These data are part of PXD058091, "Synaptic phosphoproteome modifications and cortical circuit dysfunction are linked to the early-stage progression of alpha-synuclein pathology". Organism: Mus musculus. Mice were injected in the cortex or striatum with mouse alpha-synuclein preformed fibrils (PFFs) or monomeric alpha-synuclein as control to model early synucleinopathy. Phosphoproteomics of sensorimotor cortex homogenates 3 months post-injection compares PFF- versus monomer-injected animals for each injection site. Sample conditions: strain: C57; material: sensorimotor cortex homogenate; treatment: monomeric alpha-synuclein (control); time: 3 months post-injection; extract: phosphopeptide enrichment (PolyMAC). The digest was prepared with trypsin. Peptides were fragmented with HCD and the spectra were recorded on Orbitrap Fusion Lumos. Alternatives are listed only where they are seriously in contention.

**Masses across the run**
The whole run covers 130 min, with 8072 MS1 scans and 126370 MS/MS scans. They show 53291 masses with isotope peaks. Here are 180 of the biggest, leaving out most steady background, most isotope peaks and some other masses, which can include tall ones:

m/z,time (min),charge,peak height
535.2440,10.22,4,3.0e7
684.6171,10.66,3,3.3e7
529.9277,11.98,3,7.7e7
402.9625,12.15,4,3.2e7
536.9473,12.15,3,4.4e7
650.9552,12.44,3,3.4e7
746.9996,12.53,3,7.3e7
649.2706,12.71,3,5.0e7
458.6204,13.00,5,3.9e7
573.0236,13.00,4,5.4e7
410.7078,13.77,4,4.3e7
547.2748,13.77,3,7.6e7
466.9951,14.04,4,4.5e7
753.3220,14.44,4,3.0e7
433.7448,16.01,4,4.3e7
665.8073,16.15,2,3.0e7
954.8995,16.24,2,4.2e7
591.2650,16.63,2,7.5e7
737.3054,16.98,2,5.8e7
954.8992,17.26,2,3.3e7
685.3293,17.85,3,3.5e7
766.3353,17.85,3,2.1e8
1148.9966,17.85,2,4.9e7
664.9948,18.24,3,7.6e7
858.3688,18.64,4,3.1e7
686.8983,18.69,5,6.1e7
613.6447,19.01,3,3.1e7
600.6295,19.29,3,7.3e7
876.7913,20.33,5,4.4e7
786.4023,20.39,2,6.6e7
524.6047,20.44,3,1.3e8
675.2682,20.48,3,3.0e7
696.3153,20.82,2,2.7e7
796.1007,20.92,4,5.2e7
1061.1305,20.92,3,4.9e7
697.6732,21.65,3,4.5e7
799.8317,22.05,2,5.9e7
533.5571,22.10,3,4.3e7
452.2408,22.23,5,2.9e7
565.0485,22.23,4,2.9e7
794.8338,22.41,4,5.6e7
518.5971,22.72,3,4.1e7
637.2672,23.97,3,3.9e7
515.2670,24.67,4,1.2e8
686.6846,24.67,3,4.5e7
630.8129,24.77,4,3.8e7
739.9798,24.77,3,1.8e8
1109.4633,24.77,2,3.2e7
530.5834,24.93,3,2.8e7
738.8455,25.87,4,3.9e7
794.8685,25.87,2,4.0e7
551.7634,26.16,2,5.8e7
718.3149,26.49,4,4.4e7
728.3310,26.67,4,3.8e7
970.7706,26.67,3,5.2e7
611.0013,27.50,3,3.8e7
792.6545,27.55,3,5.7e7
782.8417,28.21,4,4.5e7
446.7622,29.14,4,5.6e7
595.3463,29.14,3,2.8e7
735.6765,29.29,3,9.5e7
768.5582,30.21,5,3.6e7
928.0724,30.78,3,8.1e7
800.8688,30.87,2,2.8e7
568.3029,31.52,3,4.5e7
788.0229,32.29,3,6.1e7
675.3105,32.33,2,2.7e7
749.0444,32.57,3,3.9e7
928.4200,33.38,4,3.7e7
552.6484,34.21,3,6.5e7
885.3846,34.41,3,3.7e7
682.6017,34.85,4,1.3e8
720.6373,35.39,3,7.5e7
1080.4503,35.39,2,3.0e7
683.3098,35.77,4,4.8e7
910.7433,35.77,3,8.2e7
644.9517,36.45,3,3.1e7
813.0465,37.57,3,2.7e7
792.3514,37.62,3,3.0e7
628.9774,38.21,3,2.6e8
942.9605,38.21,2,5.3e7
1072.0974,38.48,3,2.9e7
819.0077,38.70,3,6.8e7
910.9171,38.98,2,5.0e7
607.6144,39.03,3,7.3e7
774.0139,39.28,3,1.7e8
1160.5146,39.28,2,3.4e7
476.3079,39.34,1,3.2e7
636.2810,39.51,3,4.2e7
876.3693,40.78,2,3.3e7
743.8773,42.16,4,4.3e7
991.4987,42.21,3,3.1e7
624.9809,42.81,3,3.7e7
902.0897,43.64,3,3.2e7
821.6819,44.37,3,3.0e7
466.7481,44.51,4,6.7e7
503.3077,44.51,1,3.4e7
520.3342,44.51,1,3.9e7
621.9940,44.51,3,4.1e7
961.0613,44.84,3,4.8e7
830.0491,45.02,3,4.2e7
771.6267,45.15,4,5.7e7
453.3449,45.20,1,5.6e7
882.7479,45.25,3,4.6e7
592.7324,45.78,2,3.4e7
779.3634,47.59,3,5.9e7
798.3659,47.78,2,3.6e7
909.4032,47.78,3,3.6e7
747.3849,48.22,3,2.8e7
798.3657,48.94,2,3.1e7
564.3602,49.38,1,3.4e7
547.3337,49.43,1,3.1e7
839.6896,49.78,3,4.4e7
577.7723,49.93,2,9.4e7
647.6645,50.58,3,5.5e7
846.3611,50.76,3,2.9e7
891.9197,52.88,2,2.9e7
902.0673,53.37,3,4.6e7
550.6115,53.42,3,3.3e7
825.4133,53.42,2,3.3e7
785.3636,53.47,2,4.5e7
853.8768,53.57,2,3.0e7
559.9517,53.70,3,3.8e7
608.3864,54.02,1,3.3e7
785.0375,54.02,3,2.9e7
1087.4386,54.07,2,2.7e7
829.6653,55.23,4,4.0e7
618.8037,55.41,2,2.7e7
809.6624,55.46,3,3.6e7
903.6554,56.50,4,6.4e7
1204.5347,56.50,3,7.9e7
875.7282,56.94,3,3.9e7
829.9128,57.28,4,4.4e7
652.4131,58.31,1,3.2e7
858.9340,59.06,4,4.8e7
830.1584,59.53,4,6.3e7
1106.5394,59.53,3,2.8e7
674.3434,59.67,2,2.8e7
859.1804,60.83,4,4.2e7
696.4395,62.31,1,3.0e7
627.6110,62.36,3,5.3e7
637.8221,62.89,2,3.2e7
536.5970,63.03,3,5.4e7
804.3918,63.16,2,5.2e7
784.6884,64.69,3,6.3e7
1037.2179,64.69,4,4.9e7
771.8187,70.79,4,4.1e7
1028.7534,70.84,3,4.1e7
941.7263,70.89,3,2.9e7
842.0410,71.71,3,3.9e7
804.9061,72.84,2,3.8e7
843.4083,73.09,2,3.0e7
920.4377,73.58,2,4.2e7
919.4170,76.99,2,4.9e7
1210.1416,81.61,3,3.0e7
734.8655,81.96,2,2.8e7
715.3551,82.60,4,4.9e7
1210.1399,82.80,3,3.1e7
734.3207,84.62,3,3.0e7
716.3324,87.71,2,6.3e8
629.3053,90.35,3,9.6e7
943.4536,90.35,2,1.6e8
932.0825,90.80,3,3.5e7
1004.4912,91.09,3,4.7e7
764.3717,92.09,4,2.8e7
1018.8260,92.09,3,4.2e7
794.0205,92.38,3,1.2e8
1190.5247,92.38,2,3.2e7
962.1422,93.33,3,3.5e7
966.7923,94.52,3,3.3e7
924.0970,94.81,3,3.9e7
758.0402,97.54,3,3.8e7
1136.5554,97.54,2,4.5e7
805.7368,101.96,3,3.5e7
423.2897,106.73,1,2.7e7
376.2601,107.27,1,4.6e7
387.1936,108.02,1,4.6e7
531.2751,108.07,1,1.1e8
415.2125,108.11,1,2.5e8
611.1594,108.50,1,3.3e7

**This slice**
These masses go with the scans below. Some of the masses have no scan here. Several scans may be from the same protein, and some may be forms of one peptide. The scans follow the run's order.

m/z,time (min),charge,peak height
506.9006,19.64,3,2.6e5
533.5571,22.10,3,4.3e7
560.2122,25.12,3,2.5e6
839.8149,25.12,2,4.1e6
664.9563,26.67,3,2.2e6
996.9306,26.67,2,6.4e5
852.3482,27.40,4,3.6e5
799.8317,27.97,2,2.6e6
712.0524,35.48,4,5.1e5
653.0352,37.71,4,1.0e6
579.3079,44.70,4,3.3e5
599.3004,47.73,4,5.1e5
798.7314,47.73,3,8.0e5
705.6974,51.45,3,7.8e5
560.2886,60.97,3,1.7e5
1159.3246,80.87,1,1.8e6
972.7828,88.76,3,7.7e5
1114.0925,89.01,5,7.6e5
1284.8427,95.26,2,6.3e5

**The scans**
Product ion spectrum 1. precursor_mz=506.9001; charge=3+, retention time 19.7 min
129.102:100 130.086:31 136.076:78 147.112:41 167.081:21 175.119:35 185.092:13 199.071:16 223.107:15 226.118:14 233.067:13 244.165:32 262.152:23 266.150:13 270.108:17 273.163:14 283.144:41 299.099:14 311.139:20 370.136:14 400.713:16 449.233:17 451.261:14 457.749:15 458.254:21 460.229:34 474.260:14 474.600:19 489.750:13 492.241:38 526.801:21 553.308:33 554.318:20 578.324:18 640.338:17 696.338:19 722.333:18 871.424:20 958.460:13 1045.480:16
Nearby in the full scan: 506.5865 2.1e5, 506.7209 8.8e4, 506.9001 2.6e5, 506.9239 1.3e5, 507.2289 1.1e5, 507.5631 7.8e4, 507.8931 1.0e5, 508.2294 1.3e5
Rank 1: FYYSSGSSSPTHAK (very strong, 99%)
Ions assigned:
y1	147.112
y5	553.308
y6	640.338
y9	871.424
y10	958.460
y11	1045.480
b2	311.139
y1-H2O	129.102
y1-NH3	130.086
a2	283.144
Y immonium	136.076

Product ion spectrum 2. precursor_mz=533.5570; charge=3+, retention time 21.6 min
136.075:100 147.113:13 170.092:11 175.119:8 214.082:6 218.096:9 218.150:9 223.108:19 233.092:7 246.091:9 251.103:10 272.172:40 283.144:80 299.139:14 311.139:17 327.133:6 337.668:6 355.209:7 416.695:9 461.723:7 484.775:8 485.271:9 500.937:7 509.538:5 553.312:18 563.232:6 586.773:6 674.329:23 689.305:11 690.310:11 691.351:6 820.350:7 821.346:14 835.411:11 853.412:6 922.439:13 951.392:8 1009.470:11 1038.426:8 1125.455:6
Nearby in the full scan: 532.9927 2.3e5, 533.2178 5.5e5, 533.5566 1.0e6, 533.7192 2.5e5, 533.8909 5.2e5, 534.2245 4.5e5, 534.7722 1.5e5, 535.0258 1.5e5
Against scan 1, this peptide measures about 79.97 Da heavier. Recurring here: scan 1's b2, y1 and y5. Shifted by that mass: that scan's y9 to 951.392, y10 to 1038.426, y11 to 1125.455.
Rank 1: FYYSSGSSS[Phospho]PTHAK (weak, 55%); else FYYSSGS[Phospho]SSPTHAK (very weak, 25%); else FYYSSGSS[Phospho]SPTHAK (very weak, 20%)
Positional isomers that this scan does not fully resolve.
Ions assigned for the leading candidate:
y1	147.113
y2	218.150
y3	355.209
y5	553.312
y9	951.392
y10	1038.426
y11	1125.455
y11^2	563.232
b2	311.139
y9-H3PO4	853.412
a2	283.144
internal YS-CO	223.108
internal YS-H2O	233.092
internal YS	251.103
internal YY-CO	299.139
internal YY	327.133
Y immonium	136.075

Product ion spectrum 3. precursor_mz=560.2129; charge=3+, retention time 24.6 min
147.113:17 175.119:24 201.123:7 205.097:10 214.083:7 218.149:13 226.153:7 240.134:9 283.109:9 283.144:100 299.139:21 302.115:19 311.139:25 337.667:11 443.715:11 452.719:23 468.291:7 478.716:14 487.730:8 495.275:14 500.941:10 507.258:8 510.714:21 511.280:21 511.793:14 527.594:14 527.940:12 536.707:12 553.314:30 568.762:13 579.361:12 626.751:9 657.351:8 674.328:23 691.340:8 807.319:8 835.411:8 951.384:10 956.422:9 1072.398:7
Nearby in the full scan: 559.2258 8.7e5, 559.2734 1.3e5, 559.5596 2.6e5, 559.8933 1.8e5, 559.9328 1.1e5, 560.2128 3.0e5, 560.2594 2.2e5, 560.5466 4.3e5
Rank 1: FYYSS[Phospho]GSSS[Phospho]PTHAK (very weak, 25%); else FYYSS[Phospho]GS[Phospho]SSPTHAK (very weak, 10%); else FYYSSGS[Phospho]SS[Phospho]PTHAK (very weak, 10%); else FYYSSGSS[Phospho]S[Phospho]PTHAK (very weak, 10%)
Positional isomers that this scan does not fully resolve.
Ions assigned for the leading candidate:
y1	147.113
y2	218.149
y5	553.314
y9	951.384
b2	311.139
y2-NH3	201.123
y10-H3PO4^2	510.714
a2	283.144

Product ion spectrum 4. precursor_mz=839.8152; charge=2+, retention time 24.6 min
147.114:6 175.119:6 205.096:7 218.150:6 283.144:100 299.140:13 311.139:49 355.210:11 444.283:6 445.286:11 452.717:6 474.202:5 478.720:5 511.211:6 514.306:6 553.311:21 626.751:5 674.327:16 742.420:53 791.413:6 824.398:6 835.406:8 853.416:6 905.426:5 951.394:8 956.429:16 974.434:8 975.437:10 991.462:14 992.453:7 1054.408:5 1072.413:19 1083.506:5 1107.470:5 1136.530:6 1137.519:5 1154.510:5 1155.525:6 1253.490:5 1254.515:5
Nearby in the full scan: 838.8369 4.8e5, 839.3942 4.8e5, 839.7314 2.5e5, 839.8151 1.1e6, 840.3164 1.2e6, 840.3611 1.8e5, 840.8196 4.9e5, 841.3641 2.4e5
Rank 1: FYYSS[Phospho]GSSS[Phospho]PTHAK (weak, 40%); else FYYS[Phospho]SGSSS[Phospho]PTHAK (very weak, 25%); else FYYSS[Phospho]GSS[Phospho]SPTHAK (very weak, 10%); else FYYSS[Phospho]GS[Phospho]SSPTHAK (very weak, 10%)
Positional isomers that this scan does not fully resolve.
Ions assigned for the leading candidate:
y1	147.114
y2	218.150
y3	355.210
y5	553.311
y9	951.394
b2	311.139
b3	474.202
y9-H3PO4	853.416
a2	283.144

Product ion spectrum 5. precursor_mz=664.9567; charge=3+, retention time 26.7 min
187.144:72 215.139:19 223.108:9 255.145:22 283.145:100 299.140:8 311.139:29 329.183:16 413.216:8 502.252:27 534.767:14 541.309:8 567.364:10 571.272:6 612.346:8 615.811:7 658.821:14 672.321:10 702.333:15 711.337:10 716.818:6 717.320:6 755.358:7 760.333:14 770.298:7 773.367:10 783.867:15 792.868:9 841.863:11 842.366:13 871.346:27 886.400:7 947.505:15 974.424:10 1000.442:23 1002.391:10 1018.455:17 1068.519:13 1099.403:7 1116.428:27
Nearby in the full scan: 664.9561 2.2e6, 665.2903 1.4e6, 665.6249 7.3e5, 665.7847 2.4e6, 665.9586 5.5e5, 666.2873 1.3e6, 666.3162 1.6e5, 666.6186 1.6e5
Rank 1: FYYSSGSSS[Phospho]PTHAKSAHV (weak, 50%); else FYYSS[Phospho]GSSSPTHAKSAHV (very weak, 15%); else FYYSSGS[Phospho]SSPTHAKSAHV (very weak, 10%); else FYYSSGSS[Phospho]SPTHAKSAHV (very weak, 10%)
Positional isomers that this scan does not fully resolve.
Ions assigned for the leading candidate:
y2	255.145
y4	413.216
y5	541.309
y6	612.346
y9	947.505
y14^2	716.818
y15^2	760.333
y16^2	841.863
b2	311.139
y15-H3PO4^2	711.337
y16-H3PO4^2	792.868
a2	283.145
y14^2 isotope	717.320
y16^2 isotope	842.366

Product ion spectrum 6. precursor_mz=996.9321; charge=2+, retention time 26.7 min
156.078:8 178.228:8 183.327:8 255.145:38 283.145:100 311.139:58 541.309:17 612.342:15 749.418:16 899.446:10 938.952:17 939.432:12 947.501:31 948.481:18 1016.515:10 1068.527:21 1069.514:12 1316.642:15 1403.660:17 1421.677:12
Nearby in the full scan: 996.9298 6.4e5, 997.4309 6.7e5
Rank 1: FYYSSGSSS[Phospho]PTHAKSAHV (moderate, 65%); else FYYSS[Phospho]GSSSPTHAKSAHV (very weak, 5%); else FYYSSGSS[Phospho]SPTHAKSAHV (very weak, 5%); else FYYSSGS[Phospho]SSPTHAKSAHV (very weak, 5%)
Positional isomers that this scan does not fully resolve.
Ions assigned for the leading candidate:
y2	255.145
y5	541.309
y6	612.342
y7	749.418
y9	947.501
b2	311.139
y10-H3PO4	1016.515
y15-H3PO4	1421.677
a2	283.145

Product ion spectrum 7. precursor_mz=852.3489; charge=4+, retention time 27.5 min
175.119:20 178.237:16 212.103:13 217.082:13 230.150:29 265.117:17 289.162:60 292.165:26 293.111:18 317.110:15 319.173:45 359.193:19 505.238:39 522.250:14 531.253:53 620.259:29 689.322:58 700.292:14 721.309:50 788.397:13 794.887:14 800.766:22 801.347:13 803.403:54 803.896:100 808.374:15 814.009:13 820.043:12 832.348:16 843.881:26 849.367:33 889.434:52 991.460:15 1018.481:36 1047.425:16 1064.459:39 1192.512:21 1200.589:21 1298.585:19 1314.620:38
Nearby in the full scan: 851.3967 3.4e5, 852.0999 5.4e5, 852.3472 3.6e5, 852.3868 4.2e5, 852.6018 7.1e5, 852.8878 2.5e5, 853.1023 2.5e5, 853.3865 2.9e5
Rank 1: TKEYVS[Phospho]NDATQS[Phospho]DDEEKLQSQQTDTDGGR as its M+1 isotope (very weak, 35%); else TKEYVS[Phospho]NDAT[Phospho]QSDDEEKLQSQQTDTDGGR as its M+1 isotope (very weak, 30%); else TKEYVSNDAT[Phospho]QS[Phospho]DDEEKLQSQQTDTDGGR as its M+1 isotope (very weak, 15%)
Positional isomers that this scan does not fully resolve.
Ions assigned for the leading candidate:
y1	175.119
y3	289.162
y5	505.238
y6	620.259
y7	721.309
y8	849.367
y10	1064.459
y11	1192.512
b2	230.150
b3	359.193
b4	522.250
y8-NH3	832.348
y10-NH3	1047.425

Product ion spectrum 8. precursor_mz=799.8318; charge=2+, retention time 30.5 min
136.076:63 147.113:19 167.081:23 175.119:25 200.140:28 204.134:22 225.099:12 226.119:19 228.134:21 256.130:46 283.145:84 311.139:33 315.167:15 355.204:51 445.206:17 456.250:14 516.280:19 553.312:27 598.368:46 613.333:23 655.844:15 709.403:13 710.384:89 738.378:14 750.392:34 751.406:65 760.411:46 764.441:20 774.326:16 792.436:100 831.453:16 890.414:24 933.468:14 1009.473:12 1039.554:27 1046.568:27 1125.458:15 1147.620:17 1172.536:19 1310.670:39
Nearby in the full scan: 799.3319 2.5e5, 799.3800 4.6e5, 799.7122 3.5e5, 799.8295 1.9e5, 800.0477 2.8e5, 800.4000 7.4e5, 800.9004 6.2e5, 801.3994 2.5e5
Rank 1: FYYSSGSSS[Phospho]PTHAK (weak, 40%); else FYYSSGSS[Phospho]SPTHAK (very weak, 15%); else FYYSSGS[Phospho]SSPTHAK (very weak, 15%); else FYYS[Phospho]SGSSSPTHAK (very weak, 10%)
Positional isomers that this scan does not fully resolve.
Ions assigned for the leading candidate:
y1	147.113
y3	355.204
y4	456.250
y5	553.312
y11	1125.458
b2	311.139
y2-H2O	200.140
a2	283.145
Y immonium	136.076

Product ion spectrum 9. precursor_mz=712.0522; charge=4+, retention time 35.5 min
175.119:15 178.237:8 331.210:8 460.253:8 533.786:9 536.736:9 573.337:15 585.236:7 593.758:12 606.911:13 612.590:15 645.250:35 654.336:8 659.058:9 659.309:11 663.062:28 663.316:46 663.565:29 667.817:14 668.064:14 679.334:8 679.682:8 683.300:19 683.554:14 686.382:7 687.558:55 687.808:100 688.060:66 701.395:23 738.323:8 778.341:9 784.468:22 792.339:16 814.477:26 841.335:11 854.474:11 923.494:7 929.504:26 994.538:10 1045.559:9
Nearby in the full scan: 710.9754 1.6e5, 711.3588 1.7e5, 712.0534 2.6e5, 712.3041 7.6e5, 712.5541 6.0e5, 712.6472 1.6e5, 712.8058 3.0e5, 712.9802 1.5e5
Rank 1: RTGESARS[Phospho]EDDAAS[Phospho]GEHDIQIEGVR (very weak, 30%); else RT[Phospho]GESARSEDDAAS[Phospho]GEHDIQIEGVR (very weak, 30%); else RTGES[Phospho]ARSEDDAAS[Phospho]GEHDIQIEGVR (very weak, 25%)
Positional isomers that this scan does not fully resolve.
Ions assigned for the leading candidate:
y1	175.119
y3	331.210
y4	460.253
y5	573.337
y6	701.395
y7	814.477
y8	929.504
y9^2	533.786
b10^2	585.236
b11-H3PO4^2	593.758
b16-H3PO4^2	841.335
precursor-H3PO4^4	687.558
precursor-H3PO4^4 isotope	687.808
precursor-H3PO4^4 2nd isotope	688.060

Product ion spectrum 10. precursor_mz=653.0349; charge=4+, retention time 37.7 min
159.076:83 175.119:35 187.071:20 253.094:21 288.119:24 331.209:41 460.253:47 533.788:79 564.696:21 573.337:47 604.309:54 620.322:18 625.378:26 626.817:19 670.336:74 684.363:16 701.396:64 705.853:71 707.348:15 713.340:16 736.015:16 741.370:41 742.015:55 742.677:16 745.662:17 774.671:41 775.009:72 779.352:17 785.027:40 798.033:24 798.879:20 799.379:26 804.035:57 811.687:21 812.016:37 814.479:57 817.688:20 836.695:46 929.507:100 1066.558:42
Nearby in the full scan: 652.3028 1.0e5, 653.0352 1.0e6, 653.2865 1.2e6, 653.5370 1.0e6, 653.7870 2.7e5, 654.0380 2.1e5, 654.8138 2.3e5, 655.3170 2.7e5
Rank 1: TGESARS[Phospho]EDDAASGEHDIQIEGVR (weak, 50%); else TGES[Phospho]ARSEDDAASGEHDIQIEGVR (weak, 45%)
Positional isomers that this scan does not fully resolve.
Ions assigned for the leading candidate:
y1	175.119
y3	331.209
y4	460.253
y5	573.337
y6	701.396
y7	814.479
y8	929.507
y9	1066.558
y9^2	533.788
y11^2	626.817
y12^2	670.336
y13^2	705.853
y14^2	741.370
y15^2	798.879
y20^3	745.662
y21^3	774.671
y22^3	817.688
y23^3	836.695
b2	159.076
b3	288.119
b10^2	564.696
y6-NH3	684.363
internal GE	187.071
internal HD	253.094
y21^3 isotope	775.009
y15^2 isotope	799.379

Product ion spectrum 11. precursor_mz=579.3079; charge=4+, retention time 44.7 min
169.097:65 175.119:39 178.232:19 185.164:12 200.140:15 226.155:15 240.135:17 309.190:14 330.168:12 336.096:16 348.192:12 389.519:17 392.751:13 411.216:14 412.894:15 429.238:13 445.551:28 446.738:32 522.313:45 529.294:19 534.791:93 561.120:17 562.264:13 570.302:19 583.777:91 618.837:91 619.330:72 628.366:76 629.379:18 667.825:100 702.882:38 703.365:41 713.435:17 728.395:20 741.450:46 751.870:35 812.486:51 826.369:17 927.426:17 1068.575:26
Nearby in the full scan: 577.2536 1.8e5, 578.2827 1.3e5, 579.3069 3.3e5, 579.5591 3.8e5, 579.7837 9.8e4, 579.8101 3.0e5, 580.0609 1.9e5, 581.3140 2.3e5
Rank 1: AKSELVLAPAPAPAATHS[Phospho]PLHR (very strong, 98%)
Ions assigned:
y1	175.119
y4	522.313
y6	826.369
y7	927.426
y10^2	583.777
y10^3	389.519
y12^2	667.825
y12^3	445.551
y14^2	751.870
b2	200.140
b5	529.294
b6	628.366
b7	741.450
b8	812.486
y6-H3PO4	728.395
y10-H3PO4	1068.575
y10-H3PO4^2	534.791
y11-H3PO4^2	570.302
y12-H3PO4^2	618.837
y14-H3PO4^2	702.882
internal AP	169.097
internal APA	240.135
internal SEL	330.168
internal SELV	429.238

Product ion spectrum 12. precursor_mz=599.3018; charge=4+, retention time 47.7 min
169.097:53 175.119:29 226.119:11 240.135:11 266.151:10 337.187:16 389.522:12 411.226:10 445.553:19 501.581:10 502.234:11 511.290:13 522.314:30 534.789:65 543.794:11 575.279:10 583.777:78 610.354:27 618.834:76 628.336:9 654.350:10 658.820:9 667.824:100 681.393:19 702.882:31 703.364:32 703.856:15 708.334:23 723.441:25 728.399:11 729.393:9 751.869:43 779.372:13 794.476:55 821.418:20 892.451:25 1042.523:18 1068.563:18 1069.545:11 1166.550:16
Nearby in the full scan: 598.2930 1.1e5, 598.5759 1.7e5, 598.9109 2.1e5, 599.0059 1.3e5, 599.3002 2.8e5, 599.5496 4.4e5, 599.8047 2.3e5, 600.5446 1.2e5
Against scan 11, this peptide measures about 79.98 Da heavier. The peaks in common include that scan's y1, y4, y10^2, y10^3, y12^2, y12^3 and y14^2. Shifted by that mass: scan 11's b6 to 708.334, b7 to 821.418, b8 to 892.451.
Rank 1: AKS[Phospho]ELVLAPAPAPAATHS[Phospho]PLHR (strong, 85%)
Ions assigned:
y1	175.119
y4	522.314
y10	1166.550
y10^2	583.777
y10^3	389.522
y12^2	667.824
y12^3	445.553
y14^2	751.869
y14^3	501.581
b6	708.334
b7	821.418
b8	892.451
y6-H3PO4	728.399
y10-H3PO4	1068.563
y10-H3PO4^2	534.789
y12-H3PO4^2	618.834
y12-H2O^2	658.820
y14-H3PO4^2	702.882
b5-H3PO4	511.290
b6-H3PO4	610.354
b7-H3PO4	723.441
b8-H3PO4	794.476
internal AP	169.097
internal APA	240.135
internal PAP	266.151
internal APAP	337.187

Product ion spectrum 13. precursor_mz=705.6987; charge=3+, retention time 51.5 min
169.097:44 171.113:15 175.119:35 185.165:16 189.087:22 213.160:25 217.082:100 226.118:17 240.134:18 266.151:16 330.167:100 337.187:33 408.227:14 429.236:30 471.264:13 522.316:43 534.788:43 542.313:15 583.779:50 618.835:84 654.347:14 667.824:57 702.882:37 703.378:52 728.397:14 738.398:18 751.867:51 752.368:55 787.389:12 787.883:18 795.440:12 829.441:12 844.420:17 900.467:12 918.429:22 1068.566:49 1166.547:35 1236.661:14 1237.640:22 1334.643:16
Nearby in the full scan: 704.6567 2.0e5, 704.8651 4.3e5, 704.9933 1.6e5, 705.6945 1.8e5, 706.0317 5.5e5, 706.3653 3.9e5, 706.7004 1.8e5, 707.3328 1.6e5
Relative to scan 11, the neutral mass is about 199.13 Da lighter. Recurring here: scan 11's y1, y4, y10^2, y12^2 and y14^2. Shifted by that mass: scan 11's b5 to 330.167 (b3 here), b6 to 429.236 (b4 here), b7 to 542.313 (b5 here).
Rank 1: SELVLAPAPAPAATHS[Phospho]PLHR (very strong, 98%)
Ions assigned:
y1	175.119
y4	522.316
y10	1166.547
y10^2	583.779
y12	1334.643
y12^2	667.824
y14^2	751.867
y15^2	787.389
b2	217.082
b3	330.167
b4	429.236
b5	542.313
y6-H3PO4	728.397
y7-H3PO4	829.441
y10-H3PO4	1068.566
y10-H3PO4^2	534.788
y12-H3PO4	1236.661
y12-H3PO4^2	618.835
y13-H3PO4^2	654.347
y14-H3PO4^2	702.882
y15-H3PO4^2	738.398
a2	189.087
internal AP	169.097
internal LV-CO	185.165
internal LV	213.160
internal APA	240.134
internal PAP	266.151
internal APAP	337.187
internal PAPAA	408.227
y14-H3PO4^2 isotope	703.378
y14^2 isotope	752.368

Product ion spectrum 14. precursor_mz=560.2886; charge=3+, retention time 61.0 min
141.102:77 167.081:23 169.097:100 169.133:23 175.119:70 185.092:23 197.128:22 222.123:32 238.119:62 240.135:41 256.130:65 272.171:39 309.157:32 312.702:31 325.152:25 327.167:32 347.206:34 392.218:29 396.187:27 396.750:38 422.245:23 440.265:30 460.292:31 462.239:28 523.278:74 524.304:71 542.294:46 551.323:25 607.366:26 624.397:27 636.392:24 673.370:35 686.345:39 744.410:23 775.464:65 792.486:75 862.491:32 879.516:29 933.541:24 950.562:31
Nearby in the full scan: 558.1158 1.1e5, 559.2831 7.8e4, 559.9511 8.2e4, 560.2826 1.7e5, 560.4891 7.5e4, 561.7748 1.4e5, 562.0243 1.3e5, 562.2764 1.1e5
Rank 1: QLVLLGAPSAAT[Phospho]GSSAR (very weak, 25%); else QLVLLGAPSAATGS[Phospho]SAR (very weak, 15%)
Positional isomers that this scan does not fully resolve.
Ions assigned for the leading candidate:
y1	175.119
b6	624.397
b8	792.486
b9	879.516
b10	950.562
b6-NH3	607.366
b8-NH3	775.464
b9-NH3	862.491

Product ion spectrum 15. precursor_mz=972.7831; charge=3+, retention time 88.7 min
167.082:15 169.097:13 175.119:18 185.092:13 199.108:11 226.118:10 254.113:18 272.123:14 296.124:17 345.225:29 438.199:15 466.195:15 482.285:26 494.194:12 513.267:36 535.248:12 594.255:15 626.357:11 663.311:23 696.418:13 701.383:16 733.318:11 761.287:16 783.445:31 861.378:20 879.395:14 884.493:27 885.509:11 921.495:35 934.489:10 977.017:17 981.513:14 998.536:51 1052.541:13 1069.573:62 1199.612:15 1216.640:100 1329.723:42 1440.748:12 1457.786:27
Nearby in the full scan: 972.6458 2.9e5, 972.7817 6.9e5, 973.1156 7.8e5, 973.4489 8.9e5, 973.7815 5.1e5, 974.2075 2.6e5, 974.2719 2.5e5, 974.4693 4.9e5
Rank 1: ES[Phospho]PSEGS[Phospho]LQPSSIQIFANTSTLHGIR (weak, 40%); else ES[Phospho]PS[Phospho]EGSLQPSSIQIFANTSTLHGIR (weak, 40%); else ESPS[Phospho]EGS[Phospho]LQPSSIQIFANTSTLHGIR (very weak, 10%)
Positional isomers that this scan does not fully resolve.
Ions assigned for the leading candidate:
y1	175.119
y3	345.225
y4	482.285
y6	696.418
y7	783.445
y8	884.493
y9	998.536
y10	1069.573
y11	1216.640
y12	1329.723
y13	1457.786
y17^2	921.495
y9-NH3	981.513
y10-NH3	1052.541
y11-NH3	1199.612
y13-NH3	1440.748
y18-NH3^2	977.017
b3-H3PO4	296.124
internal PS-H2O	167.082
internal PS	185.092
internal QP	226.118
internal PSS-H2O	254.113
internal PSS	272.123
internal PSSIQ	513.267

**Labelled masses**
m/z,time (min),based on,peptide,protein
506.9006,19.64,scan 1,FYYSSGSSSPTHAK,Cldn11
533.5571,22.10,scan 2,FYYSSGSSS[Phospho]PTHAK (site uncertain),Cldn11
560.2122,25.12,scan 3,FYYSS[Phospho]GSSS[Phospho]PTHAK (only a guess),"Cldn11, if the peptide is right"
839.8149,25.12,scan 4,FYYSS[Phospho]GSSS[Phospho]PTHAK (site uncertain),Cldn11
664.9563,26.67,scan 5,FYYSSGSSS[Phospho]PTHAKSAHV (site uncertain),Cldn11
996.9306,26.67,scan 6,FYYSSGSSS[Phospho]PTHAKSAHV (site uncertain),Cldn11
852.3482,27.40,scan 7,TKEYVS[Phospho]NDATQS[Phospho]DDEEKLQSQQTDTDGGR as its M+1 isotope (only a guess),"Wdr44, if the peptide is right"
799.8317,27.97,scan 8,FYYSSGSSS[Phospho]PTHAK (only a guess),"Cldn11, if the peptide is right"
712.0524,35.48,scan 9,RTGESARS[Phospho]EDDAAS[Phospho]GEHDIQIEGVR (site uncertain),Svop
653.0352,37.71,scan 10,TGESARS[Phospho]EDDAASGEHDIQIEGVR (site uncertain),Svop
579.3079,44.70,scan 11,AKSELVLAPAPAPAATHS[Phospho]PLHR,Sphk2
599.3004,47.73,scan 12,AKS[Phospho]ELVLAPAPAPAATHS[Phospho]PLHR,Sphk2
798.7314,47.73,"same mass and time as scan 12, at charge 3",AKS[Phospho]ELVLAPAPAPAATHS[Phospho]PLHR,Sphk2
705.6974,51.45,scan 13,SELVLAPAPAPAATHS[Phospho]PLHR,Sphk2
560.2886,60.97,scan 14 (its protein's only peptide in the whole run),QLVLLGAPSAAT[Phospho]GSSAR (only a guess),"Uncharacterized protein (Q9CRN2), if the peptide is right (rests on one peptide)"
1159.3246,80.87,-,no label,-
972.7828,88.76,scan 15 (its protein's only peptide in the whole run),ES[Phospho]PSEGS[Phospho]LQPSSIQIFANTSTLHGIR (site uncertain),Asic2 (rests on one peptide)
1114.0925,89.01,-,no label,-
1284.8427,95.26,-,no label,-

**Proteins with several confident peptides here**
- Scans 1, 2, 4, 5 and 6: 2 peptides of Claudin-11 (Cldn11, Q60771). These scans cover residues 190-207 of its 207 residues. Scans 3 and 8 may belong here too.
- Scans 9 and 10: 2 peptides of Synaptic vesicle 2-related protein (Svop, Q8BFT9). These scans cover residues 18-42 of its 548 residues.
- Scans 11, 12 and 13: 2 peptides of Sphingosine kinase 2 (Sphk2, Q9JIA7). These scans cover residues 362-383 of its 617 residues.